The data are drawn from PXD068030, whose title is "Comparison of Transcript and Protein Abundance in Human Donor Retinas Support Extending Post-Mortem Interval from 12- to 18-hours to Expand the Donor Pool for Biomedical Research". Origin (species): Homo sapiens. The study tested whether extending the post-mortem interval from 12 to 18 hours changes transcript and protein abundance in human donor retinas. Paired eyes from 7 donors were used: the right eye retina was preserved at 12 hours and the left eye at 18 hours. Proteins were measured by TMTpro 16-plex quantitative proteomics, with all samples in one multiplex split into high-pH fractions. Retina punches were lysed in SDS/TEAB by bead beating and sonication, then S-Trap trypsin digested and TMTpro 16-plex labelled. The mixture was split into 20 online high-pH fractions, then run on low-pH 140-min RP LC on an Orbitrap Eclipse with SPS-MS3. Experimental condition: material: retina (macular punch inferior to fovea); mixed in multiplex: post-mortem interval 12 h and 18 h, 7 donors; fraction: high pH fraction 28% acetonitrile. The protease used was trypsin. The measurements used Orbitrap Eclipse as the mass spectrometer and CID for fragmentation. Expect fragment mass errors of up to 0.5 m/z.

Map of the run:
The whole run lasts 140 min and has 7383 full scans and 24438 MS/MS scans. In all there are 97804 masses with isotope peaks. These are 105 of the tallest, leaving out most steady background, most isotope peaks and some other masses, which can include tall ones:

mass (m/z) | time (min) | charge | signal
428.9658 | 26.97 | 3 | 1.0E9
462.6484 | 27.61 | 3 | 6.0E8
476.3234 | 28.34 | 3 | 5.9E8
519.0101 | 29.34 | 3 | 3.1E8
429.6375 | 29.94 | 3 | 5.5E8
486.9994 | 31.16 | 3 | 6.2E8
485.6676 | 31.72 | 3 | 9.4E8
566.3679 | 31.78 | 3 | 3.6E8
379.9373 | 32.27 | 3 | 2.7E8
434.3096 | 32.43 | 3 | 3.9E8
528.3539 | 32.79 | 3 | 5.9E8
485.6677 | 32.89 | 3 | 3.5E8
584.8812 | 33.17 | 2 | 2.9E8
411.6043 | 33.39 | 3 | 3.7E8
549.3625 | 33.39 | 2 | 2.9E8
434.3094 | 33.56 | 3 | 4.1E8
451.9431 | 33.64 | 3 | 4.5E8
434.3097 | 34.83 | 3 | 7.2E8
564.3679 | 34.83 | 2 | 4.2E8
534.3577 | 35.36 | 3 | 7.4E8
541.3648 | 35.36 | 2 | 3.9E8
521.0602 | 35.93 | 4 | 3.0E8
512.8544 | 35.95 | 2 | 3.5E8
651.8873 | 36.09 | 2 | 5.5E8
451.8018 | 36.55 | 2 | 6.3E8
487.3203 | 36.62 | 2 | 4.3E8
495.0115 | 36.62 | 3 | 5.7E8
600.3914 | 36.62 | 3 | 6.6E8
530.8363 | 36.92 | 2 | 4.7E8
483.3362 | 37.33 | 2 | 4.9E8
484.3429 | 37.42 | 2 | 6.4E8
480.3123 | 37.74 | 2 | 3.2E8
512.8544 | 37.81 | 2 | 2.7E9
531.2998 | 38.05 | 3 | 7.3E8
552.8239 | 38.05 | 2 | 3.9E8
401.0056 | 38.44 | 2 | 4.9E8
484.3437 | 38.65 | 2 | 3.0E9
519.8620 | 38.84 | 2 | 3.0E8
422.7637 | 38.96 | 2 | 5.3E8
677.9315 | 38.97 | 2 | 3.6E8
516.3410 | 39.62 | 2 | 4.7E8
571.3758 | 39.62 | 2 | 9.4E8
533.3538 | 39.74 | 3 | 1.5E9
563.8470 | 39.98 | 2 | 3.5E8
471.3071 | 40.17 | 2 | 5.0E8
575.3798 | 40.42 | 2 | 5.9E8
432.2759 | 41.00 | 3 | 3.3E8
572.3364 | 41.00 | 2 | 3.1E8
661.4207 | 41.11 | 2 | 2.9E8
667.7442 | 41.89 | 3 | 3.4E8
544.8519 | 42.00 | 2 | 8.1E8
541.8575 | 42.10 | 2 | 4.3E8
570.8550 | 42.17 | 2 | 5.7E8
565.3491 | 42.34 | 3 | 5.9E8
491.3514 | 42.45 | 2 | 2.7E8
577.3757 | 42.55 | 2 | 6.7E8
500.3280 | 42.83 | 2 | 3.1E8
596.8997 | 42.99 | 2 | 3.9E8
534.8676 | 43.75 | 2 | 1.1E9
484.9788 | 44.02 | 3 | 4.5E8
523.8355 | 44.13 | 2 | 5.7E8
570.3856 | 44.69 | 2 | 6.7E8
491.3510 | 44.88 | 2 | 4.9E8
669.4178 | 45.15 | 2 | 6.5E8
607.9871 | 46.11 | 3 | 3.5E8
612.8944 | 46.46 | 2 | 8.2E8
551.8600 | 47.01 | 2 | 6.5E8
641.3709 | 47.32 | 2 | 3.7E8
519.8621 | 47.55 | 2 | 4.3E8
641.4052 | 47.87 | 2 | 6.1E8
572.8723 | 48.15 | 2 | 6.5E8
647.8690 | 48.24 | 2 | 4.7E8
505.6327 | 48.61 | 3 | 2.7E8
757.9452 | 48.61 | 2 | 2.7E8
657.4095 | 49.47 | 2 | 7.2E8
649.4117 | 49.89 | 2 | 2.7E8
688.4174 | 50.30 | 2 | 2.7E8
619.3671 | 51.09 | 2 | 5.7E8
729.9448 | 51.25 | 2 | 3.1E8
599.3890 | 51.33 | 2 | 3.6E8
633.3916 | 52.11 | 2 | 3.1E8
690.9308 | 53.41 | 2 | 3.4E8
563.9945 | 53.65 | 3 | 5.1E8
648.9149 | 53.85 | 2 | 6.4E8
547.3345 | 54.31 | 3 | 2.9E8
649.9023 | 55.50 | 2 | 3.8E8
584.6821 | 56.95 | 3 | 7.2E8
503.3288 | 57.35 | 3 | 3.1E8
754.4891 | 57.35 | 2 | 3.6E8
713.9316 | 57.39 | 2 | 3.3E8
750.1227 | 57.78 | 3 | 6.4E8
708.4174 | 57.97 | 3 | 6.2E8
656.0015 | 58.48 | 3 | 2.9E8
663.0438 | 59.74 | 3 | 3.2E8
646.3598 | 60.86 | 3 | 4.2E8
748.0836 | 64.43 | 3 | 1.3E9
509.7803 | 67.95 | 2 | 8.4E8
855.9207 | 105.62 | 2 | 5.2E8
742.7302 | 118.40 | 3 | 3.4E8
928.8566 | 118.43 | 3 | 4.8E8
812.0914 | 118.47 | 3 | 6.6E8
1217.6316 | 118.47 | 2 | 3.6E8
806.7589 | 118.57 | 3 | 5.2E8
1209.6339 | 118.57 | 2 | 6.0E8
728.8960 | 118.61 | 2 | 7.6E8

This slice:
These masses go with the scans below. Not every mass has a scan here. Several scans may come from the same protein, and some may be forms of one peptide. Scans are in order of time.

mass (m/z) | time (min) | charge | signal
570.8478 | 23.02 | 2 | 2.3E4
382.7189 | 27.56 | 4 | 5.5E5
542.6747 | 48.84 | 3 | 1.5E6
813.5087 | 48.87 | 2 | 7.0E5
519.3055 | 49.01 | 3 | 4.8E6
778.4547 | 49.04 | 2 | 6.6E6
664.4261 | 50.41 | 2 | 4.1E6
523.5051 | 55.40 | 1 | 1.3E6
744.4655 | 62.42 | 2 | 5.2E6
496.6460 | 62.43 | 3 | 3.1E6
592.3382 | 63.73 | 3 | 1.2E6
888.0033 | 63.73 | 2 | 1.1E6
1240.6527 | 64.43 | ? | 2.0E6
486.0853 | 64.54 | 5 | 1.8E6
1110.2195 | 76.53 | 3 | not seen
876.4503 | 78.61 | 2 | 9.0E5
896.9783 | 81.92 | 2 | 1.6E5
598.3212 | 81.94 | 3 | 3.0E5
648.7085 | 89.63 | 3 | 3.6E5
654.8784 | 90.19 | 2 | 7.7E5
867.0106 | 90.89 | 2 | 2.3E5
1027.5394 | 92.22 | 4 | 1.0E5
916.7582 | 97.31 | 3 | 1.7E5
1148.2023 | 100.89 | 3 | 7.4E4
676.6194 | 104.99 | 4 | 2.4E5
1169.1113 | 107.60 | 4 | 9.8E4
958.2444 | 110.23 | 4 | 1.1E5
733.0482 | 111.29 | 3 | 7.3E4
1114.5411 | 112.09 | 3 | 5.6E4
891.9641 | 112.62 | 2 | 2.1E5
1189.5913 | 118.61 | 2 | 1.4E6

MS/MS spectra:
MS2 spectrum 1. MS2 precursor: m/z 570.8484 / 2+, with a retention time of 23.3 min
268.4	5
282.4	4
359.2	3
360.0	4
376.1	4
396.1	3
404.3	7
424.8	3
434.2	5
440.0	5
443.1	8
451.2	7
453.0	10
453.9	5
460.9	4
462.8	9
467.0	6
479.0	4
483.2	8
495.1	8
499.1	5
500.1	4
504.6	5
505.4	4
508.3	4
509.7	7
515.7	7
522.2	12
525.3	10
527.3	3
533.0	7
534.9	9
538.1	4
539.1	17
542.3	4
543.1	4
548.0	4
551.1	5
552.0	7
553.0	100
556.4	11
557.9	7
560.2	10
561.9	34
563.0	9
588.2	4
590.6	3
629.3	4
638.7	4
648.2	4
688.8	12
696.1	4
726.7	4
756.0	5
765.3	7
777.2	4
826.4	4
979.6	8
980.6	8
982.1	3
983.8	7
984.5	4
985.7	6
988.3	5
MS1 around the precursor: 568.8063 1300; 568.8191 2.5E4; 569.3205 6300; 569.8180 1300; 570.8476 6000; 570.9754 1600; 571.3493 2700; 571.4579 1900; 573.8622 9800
Proposed peptides: unidentified

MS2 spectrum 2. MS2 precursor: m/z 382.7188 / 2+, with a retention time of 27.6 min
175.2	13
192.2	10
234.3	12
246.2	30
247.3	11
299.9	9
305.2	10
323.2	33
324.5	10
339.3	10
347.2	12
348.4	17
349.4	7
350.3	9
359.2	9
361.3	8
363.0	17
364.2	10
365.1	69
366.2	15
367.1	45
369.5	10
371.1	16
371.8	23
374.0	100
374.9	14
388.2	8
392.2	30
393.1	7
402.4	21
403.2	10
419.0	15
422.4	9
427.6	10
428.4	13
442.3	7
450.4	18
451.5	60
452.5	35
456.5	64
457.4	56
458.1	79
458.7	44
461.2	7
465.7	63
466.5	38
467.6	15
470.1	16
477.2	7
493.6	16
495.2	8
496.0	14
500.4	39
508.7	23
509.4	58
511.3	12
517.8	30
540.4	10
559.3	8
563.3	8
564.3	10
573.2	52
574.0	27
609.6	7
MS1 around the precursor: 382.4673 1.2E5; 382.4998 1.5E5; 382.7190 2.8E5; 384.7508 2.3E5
Proposed peptides: no confident match

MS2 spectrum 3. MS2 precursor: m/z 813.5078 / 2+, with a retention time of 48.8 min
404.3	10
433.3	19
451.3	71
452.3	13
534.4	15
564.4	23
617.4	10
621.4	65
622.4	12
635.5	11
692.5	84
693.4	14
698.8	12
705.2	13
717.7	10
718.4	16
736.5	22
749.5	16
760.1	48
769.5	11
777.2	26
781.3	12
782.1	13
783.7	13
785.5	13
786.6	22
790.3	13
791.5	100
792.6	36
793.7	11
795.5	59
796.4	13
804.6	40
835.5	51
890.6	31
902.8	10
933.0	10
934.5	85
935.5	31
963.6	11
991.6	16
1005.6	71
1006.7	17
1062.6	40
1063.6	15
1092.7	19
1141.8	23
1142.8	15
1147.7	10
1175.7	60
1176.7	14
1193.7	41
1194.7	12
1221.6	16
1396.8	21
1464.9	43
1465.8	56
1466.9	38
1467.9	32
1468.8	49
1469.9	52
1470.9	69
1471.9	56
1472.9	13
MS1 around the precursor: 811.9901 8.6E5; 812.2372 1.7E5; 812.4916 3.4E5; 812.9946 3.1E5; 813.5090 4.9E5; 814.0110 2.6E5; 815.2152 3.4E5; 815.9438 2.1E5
Proposed peptides:
#1 (+304.21)-QTTTVVAGIK(+304.21) | very strong
From: Prominin-1 (PROM1, O43490)
Peak annotations: b1 at 433.3, y1 at 451.3, y1 M+1 at 452.3, b2 at 534.4, y2 at 564.4, b3-H2O at 617.4, y3 at 621.4, y3 M+1 at 622.4, b3 at 635.5, y4 at 692.5, y4 M+1 at 693.4, b4-H2O at 718.4, b4 at 736.5, y5 at 791.5, y5 M+1 at 792.6, precursor-H2O++ at 804.6, b5 at 835.5, y6 at 890.6, b6 at 934.5, b6 M+1 at 935.5, y7 at 991.6, b7 at 1005.6, b7 M+1 at 1006.7, b8 at 1062.6, b8 M+1 at 1063.6, y8 at 1092.7, a9 at 1147.7, b9 at 1175.7, y9 at 1193.7, y9 M+1 at 1194.7

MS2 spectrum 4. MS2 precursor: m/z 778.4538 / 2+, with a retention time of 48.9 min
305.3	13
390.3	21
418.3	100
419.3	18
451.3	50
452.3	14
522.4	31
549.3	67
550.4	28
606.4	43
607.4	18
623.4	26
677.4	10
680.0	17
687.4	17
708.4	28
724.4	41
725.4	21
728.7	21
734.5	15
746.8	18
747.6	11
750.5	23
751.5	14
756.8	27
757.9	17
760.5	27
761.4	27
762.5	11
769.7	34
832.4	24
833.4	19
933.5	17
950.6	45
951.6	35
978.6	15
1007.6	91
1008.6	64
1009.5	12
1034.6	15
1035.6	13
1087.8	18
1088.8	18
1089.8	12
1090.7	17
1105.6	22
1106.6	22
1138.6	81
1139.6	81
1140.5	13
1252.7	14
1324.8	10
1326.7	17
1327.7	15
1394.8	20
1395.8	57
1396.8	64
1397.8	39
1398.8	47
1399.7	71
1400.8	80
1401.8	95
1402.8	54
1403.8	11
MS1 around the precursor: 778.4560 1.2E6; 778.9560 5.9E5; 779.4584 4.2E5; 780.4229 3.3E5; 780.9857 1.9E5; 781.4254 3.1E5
Proposed peptides:
#1 (+304.21)-LMGPETTAK(+304.21) | very strong
From: Glycogen debranching enzyme (AGL, P35573)
Peak annotations: a1 at 390.3, b1 at 418.3, b1 M+1 at 419.3, y1 at 451.3, y1 M+1 at 452.3, y2 at 522.4, b2 at 549.3, b2 M+1 at 550.4, b3 at 606.4, b3 M+1 at 607.4, y3 at 623.4, y4 at 724.4, y4 M+1 at 725.4, precursor-H2O++ at 769.7, b5 at 832.4, b6 at 933.5, y6 at 950.6, y7 at 1007.6, y7 M+1 at 1008.6, b7 at 1034.6, b8 at 1105.6, y8 at 1138.6

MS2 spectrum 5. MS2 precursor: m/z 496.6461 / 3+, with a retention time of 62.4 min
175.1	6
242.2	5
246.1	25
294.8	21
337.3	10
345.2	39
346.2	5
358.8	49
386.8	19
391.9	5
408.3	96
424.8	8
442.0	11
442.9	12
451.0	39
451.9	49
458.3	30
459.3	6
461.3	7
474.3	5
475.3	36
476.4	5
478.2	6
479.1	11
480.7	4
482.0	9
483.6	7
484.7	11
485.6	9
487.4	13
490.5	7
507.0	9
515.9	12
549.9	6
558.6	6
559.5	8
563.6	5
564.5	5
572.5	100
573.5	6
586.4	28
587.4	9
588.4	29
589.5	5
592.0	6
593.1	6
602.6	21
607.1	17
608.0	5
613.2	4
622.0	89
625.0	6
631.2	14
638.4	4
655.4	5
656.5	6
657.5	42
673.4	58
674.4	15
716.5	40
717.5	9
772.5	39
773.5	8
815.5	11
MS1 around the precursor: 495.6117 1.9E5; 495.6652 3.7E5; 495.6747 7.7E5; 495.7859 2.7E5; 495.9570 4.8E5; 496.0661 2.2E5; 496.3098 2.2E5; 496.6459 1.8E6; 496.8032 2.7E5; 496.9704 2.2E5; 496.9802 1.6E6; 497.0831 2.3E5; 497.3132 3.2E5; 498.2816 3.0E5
Proposed peptides:
#1 (+304.21)-AVIQVSQIVAR | very strong
From: L-xylulose reductase (DCXR, Q7Z4W1)
Peak annotations: y1 at 175.1, y2 at 246.1, y6++ at 337.3, y3 at 345.2, y7++ at 386.8, b5++ at 408.3, b6-H2O++ at 442.9, y8++ at 451.0, b6++ at 451.9, y4 at 458.3, y4 M+1 at 459.3, b2 at 475.3, b2 M+1 at 476.4, b7-H2O++ at 507.0, b7++ at 515.9, b8++ at 572.5, y5 at 586.4, y5 M+1 at 587.4, b3 at 588.4, b3 M+1 at 589.5, b9++ at 622.0, y6-H2O at 655.4, b10++ at 657.5, y6 at 673.4, y6 M+1 at 674.4, b4 at 716.5, b4 M+1 at 717.5, y7 at 772.5, y7 M+1 at 773.5, b5 at 815.5

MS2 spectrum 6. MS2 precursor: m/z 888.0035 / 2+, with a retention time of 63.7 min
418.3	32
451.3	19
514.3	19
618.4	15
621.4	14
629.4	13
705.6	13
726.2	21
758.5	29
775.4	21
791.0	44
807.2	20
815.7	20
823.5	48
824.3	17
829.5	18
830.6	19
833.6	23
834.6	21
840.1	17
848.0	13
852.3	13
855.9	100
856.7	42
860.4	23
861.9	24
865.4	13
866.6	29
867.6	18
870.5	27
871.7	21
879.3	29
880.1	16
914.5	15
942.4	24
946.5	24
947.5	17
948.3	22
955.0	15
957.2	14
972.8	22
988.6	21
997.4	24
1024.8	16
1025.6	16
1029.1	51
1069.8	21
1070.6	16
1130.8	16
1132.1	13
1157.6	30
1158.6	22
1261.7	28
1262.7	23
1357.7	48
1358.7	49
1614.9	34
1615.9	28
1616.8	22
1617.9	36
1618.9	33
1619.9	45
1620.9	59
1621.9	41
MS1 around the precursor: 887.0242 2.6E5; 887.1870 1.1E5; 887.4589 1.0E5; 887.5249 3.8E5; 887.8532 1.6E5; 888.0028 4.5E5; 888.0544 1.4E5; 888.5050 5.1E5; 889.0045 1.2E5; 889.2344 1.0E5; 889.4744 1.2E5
Proposed peptides:
#1 (+304.21)-LSLSQLNSNPELR | very strong
From: Prominin-1 (PROM1, O43490)
Peak annotations: b1 at 418.3, y4 at 514.3, b3 at 618.4, b4 at 705.6, y7 at 829.5, b5 at 833.6, y8 at 942.4, b6 at 946.5, b6 M+1 at 947.5, y9 at 1070.6, y10 at 1157.6, y10 M+1 at 1158.6, b9 at 1261.7, b9 M+1 at 1262.7, y12 at 1357.7, b10 at 1358.7

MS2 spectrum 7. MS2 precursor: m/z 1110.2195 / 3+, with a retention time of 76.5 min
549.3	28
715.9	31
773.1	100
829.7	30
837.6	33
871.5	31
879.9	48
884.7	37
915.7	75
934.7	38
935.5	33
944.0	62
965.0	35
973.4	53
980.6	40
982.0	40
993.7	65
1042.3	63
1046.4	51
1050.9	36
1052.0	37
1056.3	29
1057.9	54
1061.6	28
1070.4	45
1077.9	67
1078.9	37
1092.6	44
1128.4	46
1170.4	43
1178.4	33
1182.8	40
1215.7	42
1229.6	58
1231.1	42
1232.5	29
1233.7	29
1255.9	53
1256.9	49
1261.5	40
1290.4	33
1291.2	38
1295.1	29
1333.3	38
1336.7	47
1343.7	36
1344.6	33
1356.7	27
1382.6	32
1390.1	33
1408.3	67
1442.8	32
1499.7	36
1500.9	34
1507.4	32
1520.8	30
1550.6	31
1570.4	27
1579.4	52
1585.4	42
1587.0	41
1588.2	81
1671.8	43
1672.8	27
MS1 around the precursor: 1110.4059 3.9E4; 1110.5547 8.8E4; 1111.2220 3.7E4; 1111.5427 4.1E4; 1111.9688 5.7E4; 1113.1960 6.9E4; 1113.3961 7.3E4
Proposed peptides:
#1 (+304.21)-NMK(+304.21)DEGFNITAGVDEETGFVYGGNR | very strong
From: Glycogen debranching enzyme (AGL, P35573)
Peak annotations: b4++ or y5-NH3 at 549.3, b7++ at 715.9, b8++ at 773.1, b9++ at 829.7, b11++ at 915.7, b12++ at 944.0, b13++ at 993.7, y20++ at 1052.0, b17++ at 1231.1, y12 at 1343.7, y12 M+1 at 1344.6, b20++ at 1382.6, y23++ at 1390.1, y13 at 1442.8, y14 at 1499.7, b23++ at 1520.8, y16 at 1671.8, y16 M+1 at 1672.8

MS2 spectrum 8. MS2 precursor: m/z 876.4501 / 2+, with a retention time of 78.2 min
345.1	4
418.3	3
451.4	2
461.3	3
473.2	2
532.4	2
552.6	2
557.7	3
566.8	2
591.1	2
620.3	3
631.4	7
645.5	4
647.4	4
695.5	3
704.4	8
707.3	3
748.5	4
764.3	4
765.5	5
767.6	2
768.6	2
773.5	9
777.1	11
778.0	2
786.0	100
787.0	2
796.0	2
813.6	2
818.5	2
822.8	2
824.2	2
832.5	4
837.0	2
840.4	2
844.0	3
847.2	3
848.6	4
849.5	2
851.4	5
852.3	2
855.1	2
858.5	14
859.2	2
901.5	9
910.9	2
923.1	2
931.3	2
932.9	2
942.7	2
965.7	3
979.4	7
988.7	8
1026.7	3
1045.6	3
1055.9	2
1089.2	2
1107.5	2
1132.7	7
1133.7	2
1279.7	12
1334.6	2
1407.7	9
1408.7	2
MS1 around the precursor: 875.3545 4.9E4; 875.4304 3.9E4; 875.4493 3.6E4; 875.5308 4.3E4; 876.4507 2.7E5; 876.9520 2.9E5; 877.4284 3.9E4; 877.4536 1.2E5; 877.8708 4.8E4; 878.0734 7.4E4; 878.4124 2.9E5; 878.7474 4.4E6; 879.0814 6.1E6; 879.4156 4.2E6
Proposed peptides:
#1 (+304.21)-LNLQQSGSFQYY | very strong
From: Glycogen debranching enzyme (AGL, P35573)
Peak annotations: y2 at 345.1, b1 at 418.3, y3 at 473.2, b2 at 532.4, y4 at 620.3, b3 at 645.5, y5 at 707.3, y6 at 764.3, b4 at 773.5, y7 at 851.4, y7 M+1 at 852.3, b5 at 901.5, y8 at 979.4, b6 at 988.7, b7 at 1045.6, y9 at 1107.5, b8 at 1132.7, b8 M+1 at 1133.7, b9 at 1279.7, y11 at 1334.6, b10 at 1407.7, b10 M+1 at 1408.7

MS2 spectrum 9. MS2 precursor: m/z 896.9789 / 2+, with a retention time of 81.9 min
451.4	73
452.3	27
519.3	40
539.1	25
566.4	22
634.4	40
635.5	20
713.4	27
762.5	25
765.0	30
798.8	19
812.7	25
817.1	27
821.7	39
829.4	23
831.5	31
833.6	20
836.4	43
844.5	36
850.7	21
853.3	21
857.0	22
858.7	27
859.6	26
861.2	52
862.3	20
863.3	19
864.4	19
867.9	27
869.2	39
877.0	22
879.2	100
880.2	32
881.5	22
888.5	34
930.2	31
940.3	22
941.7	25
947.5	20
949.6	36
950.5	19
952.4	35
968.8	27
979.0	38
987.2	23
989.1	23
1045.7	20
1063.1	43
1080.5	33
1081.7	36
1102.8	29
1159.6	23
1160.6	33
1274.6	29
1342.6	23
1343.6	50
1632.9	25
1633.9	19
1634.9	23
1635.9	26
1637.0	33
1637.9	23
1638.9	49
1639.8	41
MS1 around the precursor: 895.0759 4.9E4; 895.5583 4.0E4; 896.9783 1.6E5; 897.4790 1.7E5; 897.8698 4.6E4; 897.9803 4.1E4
Proposed peptides:
#1 (+304.21)-VDDAMLMFDK(+304.21) | very strong
From: RNA-binding protein Musashi homolog 1 (MSI1, O43347)
Peak annotations: y1 at 451.4, y1 M+1 at 452.3, b2 at 519.3, y2 at 566.4, b3 at 634.4, b3 M+1 at 635.5, y3 at 713.4, b5 at 836.4, y4 at 844.5, precursor-H2O++ at 888.5, b6 at 949.6, b6 M+1 at 950.5, b7 at 1080.5, y7 at 1159.6, y8 at 1274.6, b9 at 1342.6

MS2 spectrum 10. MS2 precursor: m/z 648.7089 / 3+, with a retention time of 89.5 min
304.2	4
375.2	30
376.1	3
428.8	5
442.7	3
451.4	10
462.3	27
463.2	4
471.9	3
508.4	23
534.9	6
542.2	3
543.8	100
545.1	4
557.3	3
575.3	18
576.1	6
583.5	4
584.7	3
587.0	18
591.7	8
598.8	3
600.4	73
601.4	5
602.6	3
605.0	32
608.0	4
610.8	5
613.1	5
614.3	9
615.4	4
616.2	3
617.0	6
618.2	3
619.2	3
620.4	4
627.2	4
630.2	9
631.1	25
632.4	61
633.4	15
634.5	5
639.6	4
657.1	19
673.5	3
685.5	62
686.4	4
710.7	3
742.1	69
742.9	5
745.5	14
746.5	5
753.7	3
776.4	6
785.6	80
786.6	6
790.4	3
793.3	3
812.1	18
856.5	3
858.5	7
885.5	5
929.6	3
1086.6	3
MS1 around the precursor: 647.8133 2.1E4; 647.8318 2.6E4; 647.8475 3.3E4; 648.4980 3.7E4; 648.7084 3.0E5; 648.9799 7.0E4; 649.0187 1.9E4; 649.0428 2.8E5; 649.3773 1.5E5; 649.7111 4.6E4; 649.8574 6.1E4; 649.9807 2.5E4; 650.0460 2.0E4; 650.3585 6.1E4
Proposed peptides:
#1 (+304.21)-SGLGPADLALLGLSAER | very strong
From: Isoform 2 of Elongation factor 1-delta (EEF1D, P29692-2)
Peak annotations: y2 at 304.2, y3 at 375.2, y3 M+1 at 376.1, y4 at 462.3, y4 M+1 at 463.2, b8++ at 508.4, b9++ at 543.8, y5-H2O at 557.3, y5 at 575.3, y5 M+1 at 576.1, b10++ at 600.4, y6-H2O at 614.3, y6-H2O M+1 at 615.4, y6 at 632.4, y6 M+1 at 633.4, b11++ at 657.1, b12++ at 685.5, b13++ at 742.1, y7 at 745.5, y7 M+1 at 746.5, b14++ at 785.6, b15-H2O++ at 812.1, y8 at 858.5, y9 at 929.6, b9 at 1086.6

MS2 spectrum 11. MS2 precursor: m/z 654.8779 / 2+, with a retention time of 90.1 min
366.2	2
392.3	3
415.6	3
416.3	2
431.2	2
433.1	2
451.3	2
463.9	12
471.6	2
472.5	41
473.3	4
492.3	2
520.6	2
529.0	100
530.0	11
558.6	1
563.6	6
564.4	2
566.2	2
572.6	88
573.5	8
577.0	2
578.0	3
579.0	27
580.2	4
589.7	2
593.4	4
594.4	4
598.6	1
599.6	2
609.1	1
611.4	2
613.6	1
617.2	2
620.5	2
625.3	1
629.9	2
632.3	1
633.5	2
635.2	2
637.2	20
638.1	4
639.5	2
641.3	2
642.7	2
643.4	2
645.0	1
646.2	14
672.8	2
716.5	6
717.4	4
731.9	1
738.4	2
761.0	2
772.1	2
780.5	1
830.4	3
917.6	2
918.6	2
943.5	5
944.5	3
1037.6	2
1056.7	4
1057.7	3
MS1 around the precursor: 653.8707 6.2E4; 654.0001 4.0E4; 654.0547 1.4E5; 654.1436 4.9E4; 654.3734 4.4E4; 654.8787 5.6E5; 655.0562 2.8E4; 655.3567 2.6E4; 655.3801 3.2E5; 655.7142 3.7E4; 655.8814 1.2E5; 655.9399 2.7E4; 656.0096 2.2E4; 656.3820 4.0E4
Proposed peptides:
#1 (+304.21)-SPAGVNLLSF | strong
From: Prominin-1 (PROM1, O43490)
Peak annotations: y3 at 366.2, b1 at 392.3, y5 at 593.4, precursor-H2O++ at 646.2, b5 at 716.5, b6 at 830.4, y9 at 917.6, b7 at 943.5, b7 M+1 at 944.5, b8 at 1056.7, b8 M+1 at 1057.7

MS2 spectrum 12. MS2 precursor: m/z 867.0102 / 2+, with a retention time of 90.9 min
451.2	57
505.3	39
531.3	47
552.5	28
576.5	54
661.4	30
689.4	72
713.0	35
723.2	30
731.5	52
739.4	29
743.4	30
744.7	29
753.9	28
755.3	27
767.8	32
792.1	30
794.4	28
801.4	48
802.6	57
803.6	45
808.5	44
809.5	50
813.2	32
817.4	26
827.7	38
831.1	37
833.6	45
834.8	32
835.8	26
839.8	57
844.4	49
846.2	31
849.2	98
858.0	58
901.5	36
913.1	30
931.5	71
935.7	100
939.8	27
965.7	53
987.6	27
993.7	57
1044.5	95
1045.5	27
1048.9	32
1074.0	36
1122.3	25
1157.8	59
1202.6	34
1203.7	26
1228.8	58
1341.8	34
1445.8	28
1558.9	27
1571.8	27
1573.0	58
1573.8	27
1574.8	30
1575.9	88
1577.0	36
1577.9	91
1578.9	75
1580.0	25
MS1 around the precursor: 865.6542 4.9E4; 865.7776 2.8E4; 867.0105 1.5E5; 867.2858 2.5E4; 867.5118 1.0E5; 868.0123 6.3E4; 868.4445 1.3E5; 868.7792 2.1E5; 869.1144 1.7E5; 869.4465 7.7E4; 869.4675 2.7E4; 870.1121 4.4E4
Proposed peptides:
#1 (+304.21)-SLAILSLAENEIR | very strong
From: Centrosomal protein of 97 kDa (CEP97, Q8IW35)
Peak annotations: b2 at 505.3, y4 at 531.3, b3 at 576.5, b4 at 689.4, y6 at 731.5, b5 at 802.6, y7 at 844.4, precursor-H2O++ at 858.0, y8 at 931.5, y9 at 1044.5, y9 M+1 at 1045.5, y10 at 1157.8, b9 at 1202.6, b9 M+1 at 1203.7, y11 at 1228.8, y12 at 1341.8, b11 at 1445.8, b12 at 1558.9

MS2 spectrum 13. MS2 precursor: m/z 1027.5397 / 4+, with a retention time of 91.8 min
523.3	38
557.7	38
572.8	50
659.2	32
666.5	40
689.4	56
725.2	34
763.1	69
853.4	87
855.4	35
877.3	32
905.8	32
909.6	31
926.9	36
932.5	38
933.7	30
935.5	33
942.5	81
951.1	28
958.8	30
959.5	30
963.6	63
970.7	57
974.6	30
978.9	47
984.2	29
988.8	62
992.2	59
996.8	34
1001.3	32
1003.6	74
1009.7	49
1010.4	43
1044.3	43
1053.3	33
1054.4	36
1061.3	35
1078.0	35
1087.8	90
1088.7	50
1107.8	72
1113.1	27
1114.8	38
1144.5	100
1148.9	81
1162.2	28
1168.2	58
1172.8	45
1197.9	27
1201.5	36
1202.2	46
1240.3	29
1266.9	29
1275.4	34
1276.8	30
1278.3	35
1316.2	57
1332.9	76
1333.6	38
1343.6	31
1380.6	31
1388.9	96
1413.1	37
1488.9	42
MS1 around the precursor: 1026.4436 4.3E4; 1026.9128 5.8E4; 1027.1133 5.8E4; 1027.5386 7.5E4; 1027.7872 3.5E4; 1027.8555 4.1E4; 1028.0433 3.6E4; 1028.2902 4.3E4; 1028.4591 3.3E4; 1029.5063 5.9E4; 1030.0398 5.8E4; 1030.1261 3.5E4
Proposed peptides:
#1 (+304.21)-GIDVEQVSVVINFDLPVDK(+304.21)DGNPDNETYLHR at M+1 | moderate
#2 (+304.21)-GIDVEQVSVVINFDLPVDK(+304.21)DGN(+0.98)PDNETYLHR | very weak
From: ATP-dependent RNA helicase DDX19A (DDX19A, Q9NUU7) (or a close relative), if the peptide is right
Peak annotations for the leading candidate: y5 or b4 at 689.4, y7 at 932.5, y25+++ at 1054.4, y16++ at 1087.8, y9 at 1144.5, y18++ at 1201.5, y19-NH3++ at 1266.9, y19++ at 1275.4, y21++ at 1388.9

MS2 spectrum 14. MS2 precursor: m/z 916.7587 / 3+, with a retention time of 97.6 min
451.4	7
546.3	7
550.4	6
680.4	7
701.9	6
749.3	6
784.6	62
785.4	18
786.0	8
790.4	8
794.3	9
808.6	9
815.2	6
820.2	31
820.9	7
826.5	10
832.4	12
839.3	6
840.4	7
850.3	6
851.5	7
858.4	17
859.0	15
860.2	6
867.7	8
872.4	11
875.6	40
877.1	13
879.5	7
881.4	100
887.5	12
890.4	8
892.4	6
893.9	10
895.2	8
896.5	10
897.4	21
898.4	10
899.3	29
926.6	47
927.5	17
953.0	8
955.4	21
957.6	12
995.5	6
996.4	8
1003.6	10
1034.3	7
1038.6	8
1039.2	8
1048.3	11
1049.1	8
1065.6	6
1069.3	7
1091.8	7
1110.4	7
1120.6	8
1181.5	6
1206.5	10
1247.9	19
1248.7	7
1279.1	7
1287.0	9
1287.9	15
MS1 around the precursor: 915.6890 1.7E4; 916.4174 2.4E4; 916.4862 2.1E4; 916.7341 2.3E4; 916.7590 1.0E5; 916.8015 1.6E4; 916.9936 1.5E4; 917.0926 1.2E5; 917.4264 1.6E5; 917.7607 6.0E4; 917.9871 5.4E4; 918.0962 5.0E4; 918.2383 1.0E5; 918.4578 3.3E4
Proposed peptides:
#1 (+304.21)-VYINYYDM(+15.99)NAANVGWN(+0.98)NSTFA | very weak
#2 (+304.21)-VYINYYDM(+15.99)NAANVGWNN(+0.98)STFA | very weak
#3 (+304.21)-VYINYYDM(+15.99)N(+0.98)AANVGWNNSTFA | very weak
From: Macrophage migration inhibitory factor (MIF, P14174), if the peptide is right
Peak annotations for the leading candidate: b3 at 680.4, b10++ at 784.6, b4 at 794.3, b11++ at 820.2, y7 at 840.4, b12++ at 877.1, y8 at 897.4, y8 M+1 at 898.4, b13++ at 926.6, b14++ at 955.4, b5 at 957.6, y9 at 996.4, b15++ at 1048.3, y10 at 1110.4, b6 at 1120.6, y11 at 1181.5, b18++ at 1206.5, b19-H2O++ at 1247.9

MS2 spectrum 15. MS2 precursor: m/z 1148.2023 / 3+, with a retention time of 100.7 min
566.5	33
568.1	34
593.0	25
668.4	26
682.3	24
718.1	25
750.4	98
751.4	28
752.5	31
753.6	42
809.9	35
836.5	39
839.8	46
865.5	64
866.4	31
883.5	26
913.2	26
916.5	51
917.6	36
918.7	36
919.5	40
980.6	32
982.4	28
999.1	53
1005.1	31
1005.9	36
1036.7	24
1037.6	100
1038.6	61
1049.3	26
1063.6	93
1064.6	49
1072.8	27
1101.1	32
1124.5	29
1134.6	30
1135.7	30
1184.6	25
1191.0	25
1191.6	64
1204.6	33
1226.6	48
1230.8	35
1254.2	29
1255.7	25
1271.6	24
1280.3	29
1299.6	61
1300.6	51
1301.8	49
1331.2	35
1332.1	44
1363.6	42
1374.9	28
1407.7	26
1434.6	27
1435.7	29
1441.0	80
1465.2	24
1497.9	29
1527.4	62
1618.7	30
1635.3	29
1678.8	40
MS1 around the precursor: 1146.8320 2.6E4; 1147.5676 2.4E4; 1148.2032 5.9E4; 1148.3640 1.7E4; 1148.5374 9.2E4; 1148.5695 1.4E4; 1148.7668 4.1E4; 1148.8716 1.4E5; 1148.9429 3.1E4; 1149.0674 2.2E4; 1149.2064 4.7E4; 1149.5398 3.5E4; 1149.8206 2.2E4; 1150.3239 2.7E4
Proposed peptides:
#1 (+304.21)-LTYAYFAGGDAGDAFDGFDFGDDPSDK(+304.21) | very strong
From: Fibrinogen gamma chain (FGG, P02679)
Peak annotations: y2 at 566.5, y8++ at 593.0, b3 at 682.3, b11++ at 718.1, y4 at 750.4, y4 M+1 at 751.4, y11++ at 752.5, b4 at 753.6, y12++ at 809.9, b14++ at 839.8, y5 at 865.5, y5 M+1 at 866.4, y13++ at 883.5, b15++ at 913.2, b5 at 916.5, b5 M+1 at 917.6, y6 at 980.6, b17++ at 999.1, y16++ at 1005.1, y7 at 1037.6, y7 M+1 at 1038.6, b6 at 1063.6, b6 M+1 at 1064.6, b18++ at 1072.8, b7 at 1134.6, y8 at 1184.6, y21++ at 1191.0, b8 at 1191.6, y9 at 1299.6, y9 M+1 at 1300.6, b10 at 1363.6, b11 at 1434.6, b11 M+1 at 1435.7, y12 at 1618.7

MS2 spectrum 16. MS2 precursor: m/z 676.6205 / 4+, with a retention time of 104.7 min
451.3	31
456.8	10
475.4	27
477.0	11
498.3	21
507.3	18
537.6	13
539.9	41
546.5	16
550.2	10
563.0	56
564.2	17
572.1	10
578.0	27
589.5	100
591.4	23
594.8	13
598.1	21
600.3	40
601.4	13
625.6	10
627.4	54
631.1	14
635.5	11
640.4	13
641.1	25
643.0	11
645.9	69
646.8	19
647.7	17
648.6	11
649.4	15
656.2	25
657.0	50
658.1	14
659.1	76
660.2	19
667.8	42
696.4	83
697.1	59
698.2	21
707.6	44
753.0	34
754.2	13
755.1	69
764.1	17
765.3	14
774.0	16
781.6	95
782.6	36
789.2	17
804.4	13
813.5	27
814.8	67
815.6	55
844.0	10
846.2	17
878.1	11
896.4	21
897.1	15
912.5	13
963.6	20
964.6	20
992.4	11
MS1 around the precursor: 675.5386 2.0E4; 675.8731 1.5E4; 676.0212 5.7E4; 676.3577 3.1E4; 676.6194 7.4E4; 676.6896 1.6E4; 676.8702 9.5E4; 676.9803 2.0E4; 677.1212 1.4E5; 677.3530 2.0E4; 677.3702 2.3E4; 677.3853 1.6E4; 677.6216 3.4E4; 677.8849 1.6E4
Proposed peptides:
#1 (+304.21)-MTDIM(+15.99)TEGITIVEDINK(+304.21)R | moderate
#2 (+304.21)-M(+15.99)TDIMTEGITIVEDINK(+304.21)R | very weak
From: Syntaxin-binding protein 1 (STXBP1, P61764)
Peak annotations for the leading candidate: y6++ at 539.9, y2-H2O or y7++ at 589.5, b9++ at 657.0, y9++ at 696.4, b10++ at 707.6, y10++ at 753.0, b11++ at 764.1, y11++ at 781.6, b12++ at 813.5, y12++ at 846.2, b13++ at 878.1, y13++ at 896.4, b5 at 912.5

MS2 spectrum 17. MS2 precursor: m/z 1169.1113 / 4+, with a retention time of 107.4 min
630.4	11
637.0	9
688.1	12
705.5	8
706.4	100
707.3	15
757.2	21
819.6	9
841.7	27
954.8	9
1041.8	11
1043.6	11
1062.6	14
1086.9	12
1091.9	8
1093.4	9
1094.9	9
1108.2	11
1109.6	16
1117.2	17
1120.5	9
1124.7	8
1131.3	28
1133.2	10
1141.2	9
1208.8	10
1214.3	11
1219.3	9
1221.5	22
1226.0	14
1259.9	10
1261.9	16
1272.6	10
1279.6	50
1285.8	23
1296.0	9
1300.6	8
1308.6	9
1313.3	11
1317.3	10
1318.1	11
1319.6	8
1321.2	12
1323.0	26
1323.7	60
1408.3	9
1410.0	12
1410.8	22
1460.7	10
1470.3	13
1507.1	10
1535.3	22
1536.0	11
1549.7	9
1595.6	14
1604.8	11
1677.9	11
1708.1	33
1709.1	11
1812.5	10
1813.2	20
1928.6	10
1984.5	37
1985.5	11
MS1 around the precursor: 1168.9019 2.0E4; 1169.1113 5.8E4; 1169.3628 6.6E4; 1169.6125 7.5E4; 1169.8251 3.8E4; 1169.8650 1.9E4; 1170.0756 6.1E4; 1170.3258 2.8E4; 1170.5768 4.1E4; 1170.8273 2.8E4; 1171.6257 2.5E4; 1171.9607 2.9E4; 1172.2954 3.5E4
Proposed peptides:
#1 (+304.21)-GHSVVGVEISELGIQEFFTEQNLSYSEEPITEIPGTK(+304.21) at M+1 | moderate
#2 (+304.21)-GHSVVGVEISELGIQEFFTEQN(+0.98)LSYSEEPITEIPGTK(+304.21) | very weak
From: Thiopurine S-methyltransferase (TPMT, P51580)
Peak annotations for the leading candidate: y9++ at 630.4, y4 at 706.4, y4 M+1 at 707.3, y5 at 819.6, b14++ or b6 at 841.7, b17++ at 1043.6, b18-H2O++ at 1108.2, b18++ at 1117.2, y9 at 1259.9, b21++ at 1296.0, b23++ at 1410.0, y12 at 1604.8, b30++ at 1812.5

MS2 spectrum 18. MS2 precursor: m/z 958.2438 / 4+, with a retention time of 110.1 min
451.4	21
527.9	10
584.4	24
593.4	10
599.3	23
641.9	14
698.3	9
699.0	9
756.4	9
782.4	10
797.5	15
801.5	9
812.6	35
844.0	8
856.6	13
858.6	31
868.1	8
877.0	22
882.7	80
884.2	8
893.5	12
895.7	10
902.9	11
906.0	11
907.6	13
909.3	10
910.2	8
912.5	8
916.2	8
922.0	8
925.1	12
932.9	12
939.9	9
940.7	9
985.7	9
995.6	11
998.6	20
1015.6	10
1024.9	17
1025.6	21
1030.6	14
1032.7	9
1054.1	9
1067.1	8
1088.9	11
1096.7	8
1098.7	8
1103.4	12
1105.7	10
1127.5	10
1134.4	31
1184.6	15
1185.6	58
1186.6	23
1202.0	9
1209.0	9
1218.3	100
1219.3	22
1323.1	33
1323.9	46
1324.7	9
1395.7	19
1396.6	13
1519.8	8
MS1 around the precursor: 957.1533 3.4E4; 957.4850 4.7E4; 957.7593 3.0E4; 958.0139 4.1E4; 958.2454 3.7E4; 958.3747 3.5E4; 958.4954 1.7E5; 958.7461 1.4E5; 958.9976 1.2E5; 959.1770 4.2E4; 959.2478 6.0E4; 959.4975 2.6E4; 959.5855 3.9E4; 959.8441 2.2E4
Proposed peptides:
#1 (+304.21)-MYPTDDSAPLPAGTLDQPLFEVIQEAM(+15.99)QK(+304.21) | very strong
From: Glycogen debranching enzyme (AGL, P35573)
Peak annotations: y1 at 451.4, y6++ at 527.9, b2 at 599.3, y4 at 797.5, y12-H2O++ at 868.1, y12++ at 877.0, b5 at 912.5, y14++ at 998.6, b17-H2O++ at 1030.6, y16++ at 1105.7, y17++ at 1134.4, b8 at 1185.6, b8 M+1 at 1186.6, b20++ or y19++ at 1218.3, y21++ or b22-H2O++ at 1323.1, b10 or y9 at 1395.7

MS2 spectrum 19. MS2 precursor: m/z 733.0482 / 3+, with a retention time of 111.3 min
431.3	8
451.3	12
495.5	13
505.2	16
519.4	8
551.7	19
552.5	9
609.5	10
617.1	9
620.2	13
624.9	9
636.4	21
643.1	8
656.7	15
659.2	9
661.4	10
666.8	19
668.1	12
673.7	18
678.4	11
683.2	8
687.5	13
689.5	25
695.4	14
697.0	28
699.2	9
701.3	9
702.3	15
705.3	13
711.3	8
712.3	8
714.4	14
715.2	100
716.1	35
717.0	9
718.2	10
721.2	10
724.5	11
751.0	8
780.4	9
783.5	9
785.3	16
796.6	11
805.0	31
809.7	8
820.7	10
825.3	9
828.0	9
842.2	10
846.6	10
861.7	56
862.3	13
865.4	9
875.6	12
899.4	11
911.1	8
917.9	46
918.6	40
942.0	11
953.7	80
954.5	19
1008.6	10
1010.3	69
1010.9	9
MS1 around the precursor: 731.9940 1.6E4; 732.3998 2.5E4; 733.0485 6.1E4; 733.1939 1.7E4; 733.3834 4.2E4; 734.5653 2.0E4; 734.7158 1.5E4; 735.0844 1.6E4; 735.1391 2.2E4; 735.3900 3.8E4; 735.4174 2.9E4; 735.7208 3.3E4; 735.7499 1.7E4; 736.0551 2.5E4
Proposed peptides:
#1 (+304.21)-WNQQQLDDLYLIAIC(+57.02) | weak
From: m7GpppX diphosphatase (DCPS, Q96C86), if the peptide is right
Peak annotations: b4++ at 431.3, b7++ at 609.5, b8++ at 666.8, a3 at 705.3, b10++ at 805.0, b11++ or b4 at 861.7, y7 at 865.4, b12++ at 917.9, b13++ at 953.7, b14++ at 1010.3

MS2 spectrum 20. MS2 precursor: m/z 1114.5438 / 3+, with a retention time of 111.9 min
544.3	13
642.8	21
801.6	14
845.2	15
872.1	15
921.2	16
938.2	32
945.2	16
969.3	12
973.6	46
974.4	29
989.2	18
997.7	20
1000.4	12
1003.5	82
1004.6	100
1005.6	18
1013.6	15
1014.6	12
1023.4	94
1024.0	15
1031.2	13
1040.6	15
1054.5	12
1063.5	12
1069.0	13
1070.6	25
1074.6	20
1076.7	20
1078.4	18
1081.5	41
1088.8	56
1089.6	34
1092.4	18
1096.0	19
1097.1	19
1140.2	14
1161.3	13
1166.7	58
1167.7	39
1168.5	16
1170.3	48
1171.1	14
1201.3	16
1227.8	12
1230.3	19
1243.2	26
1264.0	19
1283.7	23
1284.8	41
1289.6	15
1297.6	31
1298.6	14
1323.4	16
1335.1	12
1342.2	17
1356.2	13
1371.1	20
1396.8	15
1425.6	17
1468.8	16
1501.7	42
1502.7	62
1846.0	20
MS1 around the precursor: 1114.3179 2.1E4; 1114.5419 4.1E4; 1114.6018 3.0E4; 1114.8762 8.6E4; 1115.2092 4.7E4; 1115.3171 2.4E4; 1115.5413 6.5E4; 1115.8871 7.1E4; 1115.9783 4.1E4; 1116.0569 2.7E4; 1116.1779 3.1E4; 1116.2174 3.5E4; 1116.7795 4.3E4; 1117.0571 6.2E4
Proposed peptides:
#1 (+304.21)-NEAETTSM(+15.99)VSMPLYAVMYPVFNELER | weak
#2 (+304.21)-NEAETTSMVSM(+15.99)PLYAVMYPVFNELER | very weak
From: Programmed cell death protein 10 (PDCD10, Q9BUL8)
Peak annotations for the leading candidate: y15++ at 921.2, b14++ at 938.2, b15++ at 973.6, y8 at 1003.5, b16++ at 1023.4, y18-H2O++ at 1070.6, b17++ at 1088.8, b18-H2O++ at 1161.3, y9 at 1166.7, y9 M+1 at 1167.7, b18++ at 1170.3, b9 at 1283.7, y10 at 1297.6, y10 M+1 at 1298.6, y11 at 1396.8, b11 at 1501.7

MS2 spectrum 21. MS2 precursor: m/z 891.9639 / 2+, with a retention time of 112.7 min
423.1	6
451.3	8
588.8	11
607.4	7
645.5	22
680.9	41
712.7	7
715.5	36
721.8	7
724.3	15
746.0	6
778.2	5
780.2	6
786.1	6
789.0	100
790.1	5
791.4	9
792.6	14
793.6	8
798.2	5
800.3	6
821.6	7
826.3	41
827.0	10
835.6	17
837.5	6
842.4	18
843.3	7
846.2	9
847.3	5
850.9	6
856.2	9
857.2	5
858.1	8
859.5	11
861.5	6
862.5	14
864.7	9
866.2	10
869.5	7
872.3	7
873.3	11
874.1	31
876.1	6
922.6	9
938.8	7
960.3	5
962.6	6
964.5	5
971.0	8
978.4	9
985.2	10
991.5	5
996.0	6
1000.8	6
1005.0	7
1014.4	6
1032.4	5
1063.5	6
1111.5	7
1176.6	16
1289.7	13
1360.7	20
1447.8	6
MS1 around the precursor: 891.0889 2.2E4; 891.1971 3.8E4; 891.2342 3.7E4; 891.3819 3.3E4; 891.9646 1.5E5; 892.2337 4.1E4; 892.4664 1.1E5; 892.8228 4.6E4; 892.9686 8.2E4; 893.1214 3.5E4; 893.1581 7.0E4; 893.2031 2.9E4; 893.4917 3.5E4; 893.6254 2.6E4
Proposed peptides:
#1 (+304.21)-GDADQASNILASFGL | strong
From: Matrin-3 (MATR3, P43243)
Peak annotations: y4 at 423.1, y6 at 607.4, b4-H2O at 645.5, b5 at 791.4, b6 at 862.5, b8 at 1063.5, b9 at 1176.6, b10 at 1289.7, b11 at 1360.7, b12 at 1447.8

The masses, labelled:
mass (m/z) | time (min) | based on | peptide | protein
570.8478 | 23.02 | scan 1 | unknown | -
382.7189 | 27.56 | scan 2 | unknown | -
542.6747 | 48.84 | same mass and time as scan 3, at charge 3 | (+304.21)-QTTTVVAGIK(+304.21) | PROM1
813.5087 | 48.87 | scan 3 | (+304.21)-QTTTVVAGIK(+304.21) | PROM1
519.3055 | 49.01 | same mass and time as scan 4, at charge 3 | (+304.21)-LMGPETTAK(+304.21) | AGL
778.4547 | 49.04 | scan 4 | (+304.21)-LMGPETTAK(+304.21) | AGL
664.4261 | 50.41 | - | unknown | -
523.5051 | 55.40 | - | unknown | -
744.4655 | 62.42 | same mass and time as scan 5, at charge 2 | (+304.21)-AVIQVSQIVAR | DCXR
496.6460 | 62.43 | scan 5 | (+304.21)-AVIQVSQIVAR | DCXR
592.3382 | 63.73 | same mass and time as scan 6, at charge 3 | (+304.21)-LSLSQLNSNPELR | PROM1
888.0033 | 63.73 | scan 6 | (+304.21)-LSLSQLNSNPELR | PROM1
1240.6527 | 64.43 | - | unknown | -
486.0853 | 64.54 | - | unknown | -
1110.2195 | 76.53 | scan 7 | (+304.21)-NMK(+304.21)DEGFNITAGVDEETGFVYGGNR | AGL
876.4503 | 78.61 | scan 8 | (+304.21)-LNLQQSGSFQYY | AGL
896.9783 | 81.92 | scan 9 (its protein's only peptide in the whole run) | (+304.21)-VDDAMLMFDK(+304.21) | MSI1 (rests on one peptide)
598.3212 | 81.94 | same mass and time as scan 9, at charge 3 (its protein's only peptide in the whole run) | (+304.21)-VDDAMLMFDK(+304.21) | MSI1 (rests on one peptide)
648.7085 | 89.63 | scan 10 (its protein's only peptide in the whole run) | (+304.21)-SGLGPADLALLGLSAER | EEF1D (rests on one peptide)
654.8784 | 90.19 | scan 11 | (+304.21)-SPAGVNLLSF | PROM1
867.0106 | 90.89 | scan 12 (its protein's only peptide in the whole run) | (+304.21)-SLAILSLAENEIR | CEP97 (rests on one peptide)
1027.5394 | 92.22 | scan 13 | (+304.21)-GIDVEQVSVVINFDLPVDK(+304.21)DGNPDNETYLHR at M+1 (uncertain) | DDX19A (or a close relative), if the peptide is right
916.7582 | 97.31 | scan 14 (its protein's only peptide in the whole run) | (+304.21)-VYINYYDM(+15.99)NAANVGWN(+0.98)NSTFA (only a guess) | MIF, if the peptide is right (rests on one peptide)
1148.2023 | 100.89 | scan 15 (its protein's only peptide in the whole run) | (+304.21)-LTYAYFAGGDAGDAFDGFDFGDDPSDK(+304.21) | FGG (rests on one peptide)
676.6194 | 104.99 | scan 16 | (+304.21)-MTDIM(+15.99)TEGITIVEDINK(+304.21)R (site uncertain) | STXBP1
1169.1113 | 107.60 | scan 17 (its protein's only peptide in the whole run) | (+304.21)-GHSVVGVEISELGIQEFFTEQNLSYSEEPITEIPGTK(+304.21) at M+1 (uncertain) | TPMT (rests on one peptide)
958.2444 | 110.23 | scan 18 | (+304.21)-MYPTDDSAPLPAGTLDQPLFEVIQEAM(+15.99)QK(+304.21) | AGL
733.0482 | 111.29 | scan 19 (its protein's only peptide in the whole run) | (+304.21)-WNQQQLDDLYLIAIC(+57.02) (uncertain) | DCPS, if the peptide is right (rests on one peptide)
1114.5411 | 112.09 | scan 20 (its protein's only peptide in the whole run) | (+304.21)-NEAETTSM(+15.99)VSMPLYAVMYPVFNELER (site uncertain) | PDCD10 (rests on one peptide)
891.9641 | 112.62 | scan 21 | (+304.21)-GDADQASNILASFGL | MATR3
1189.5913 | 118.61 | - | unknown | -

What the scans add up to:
- Scans 3, 6 and 11: 3 peptides of Prominin-1 (PROM1, O43490). These scans cover residues 321-333, 374-383 and 641-650 of its 865 residues.
- Scans 4, 7, 8 and 18: 4 peptides of Glycogen debranching enzyme (AGL, P35573). These scans cover residues 83-94, 1182-1210, 1229-1253 and 1468-1476 of its 1532 residues.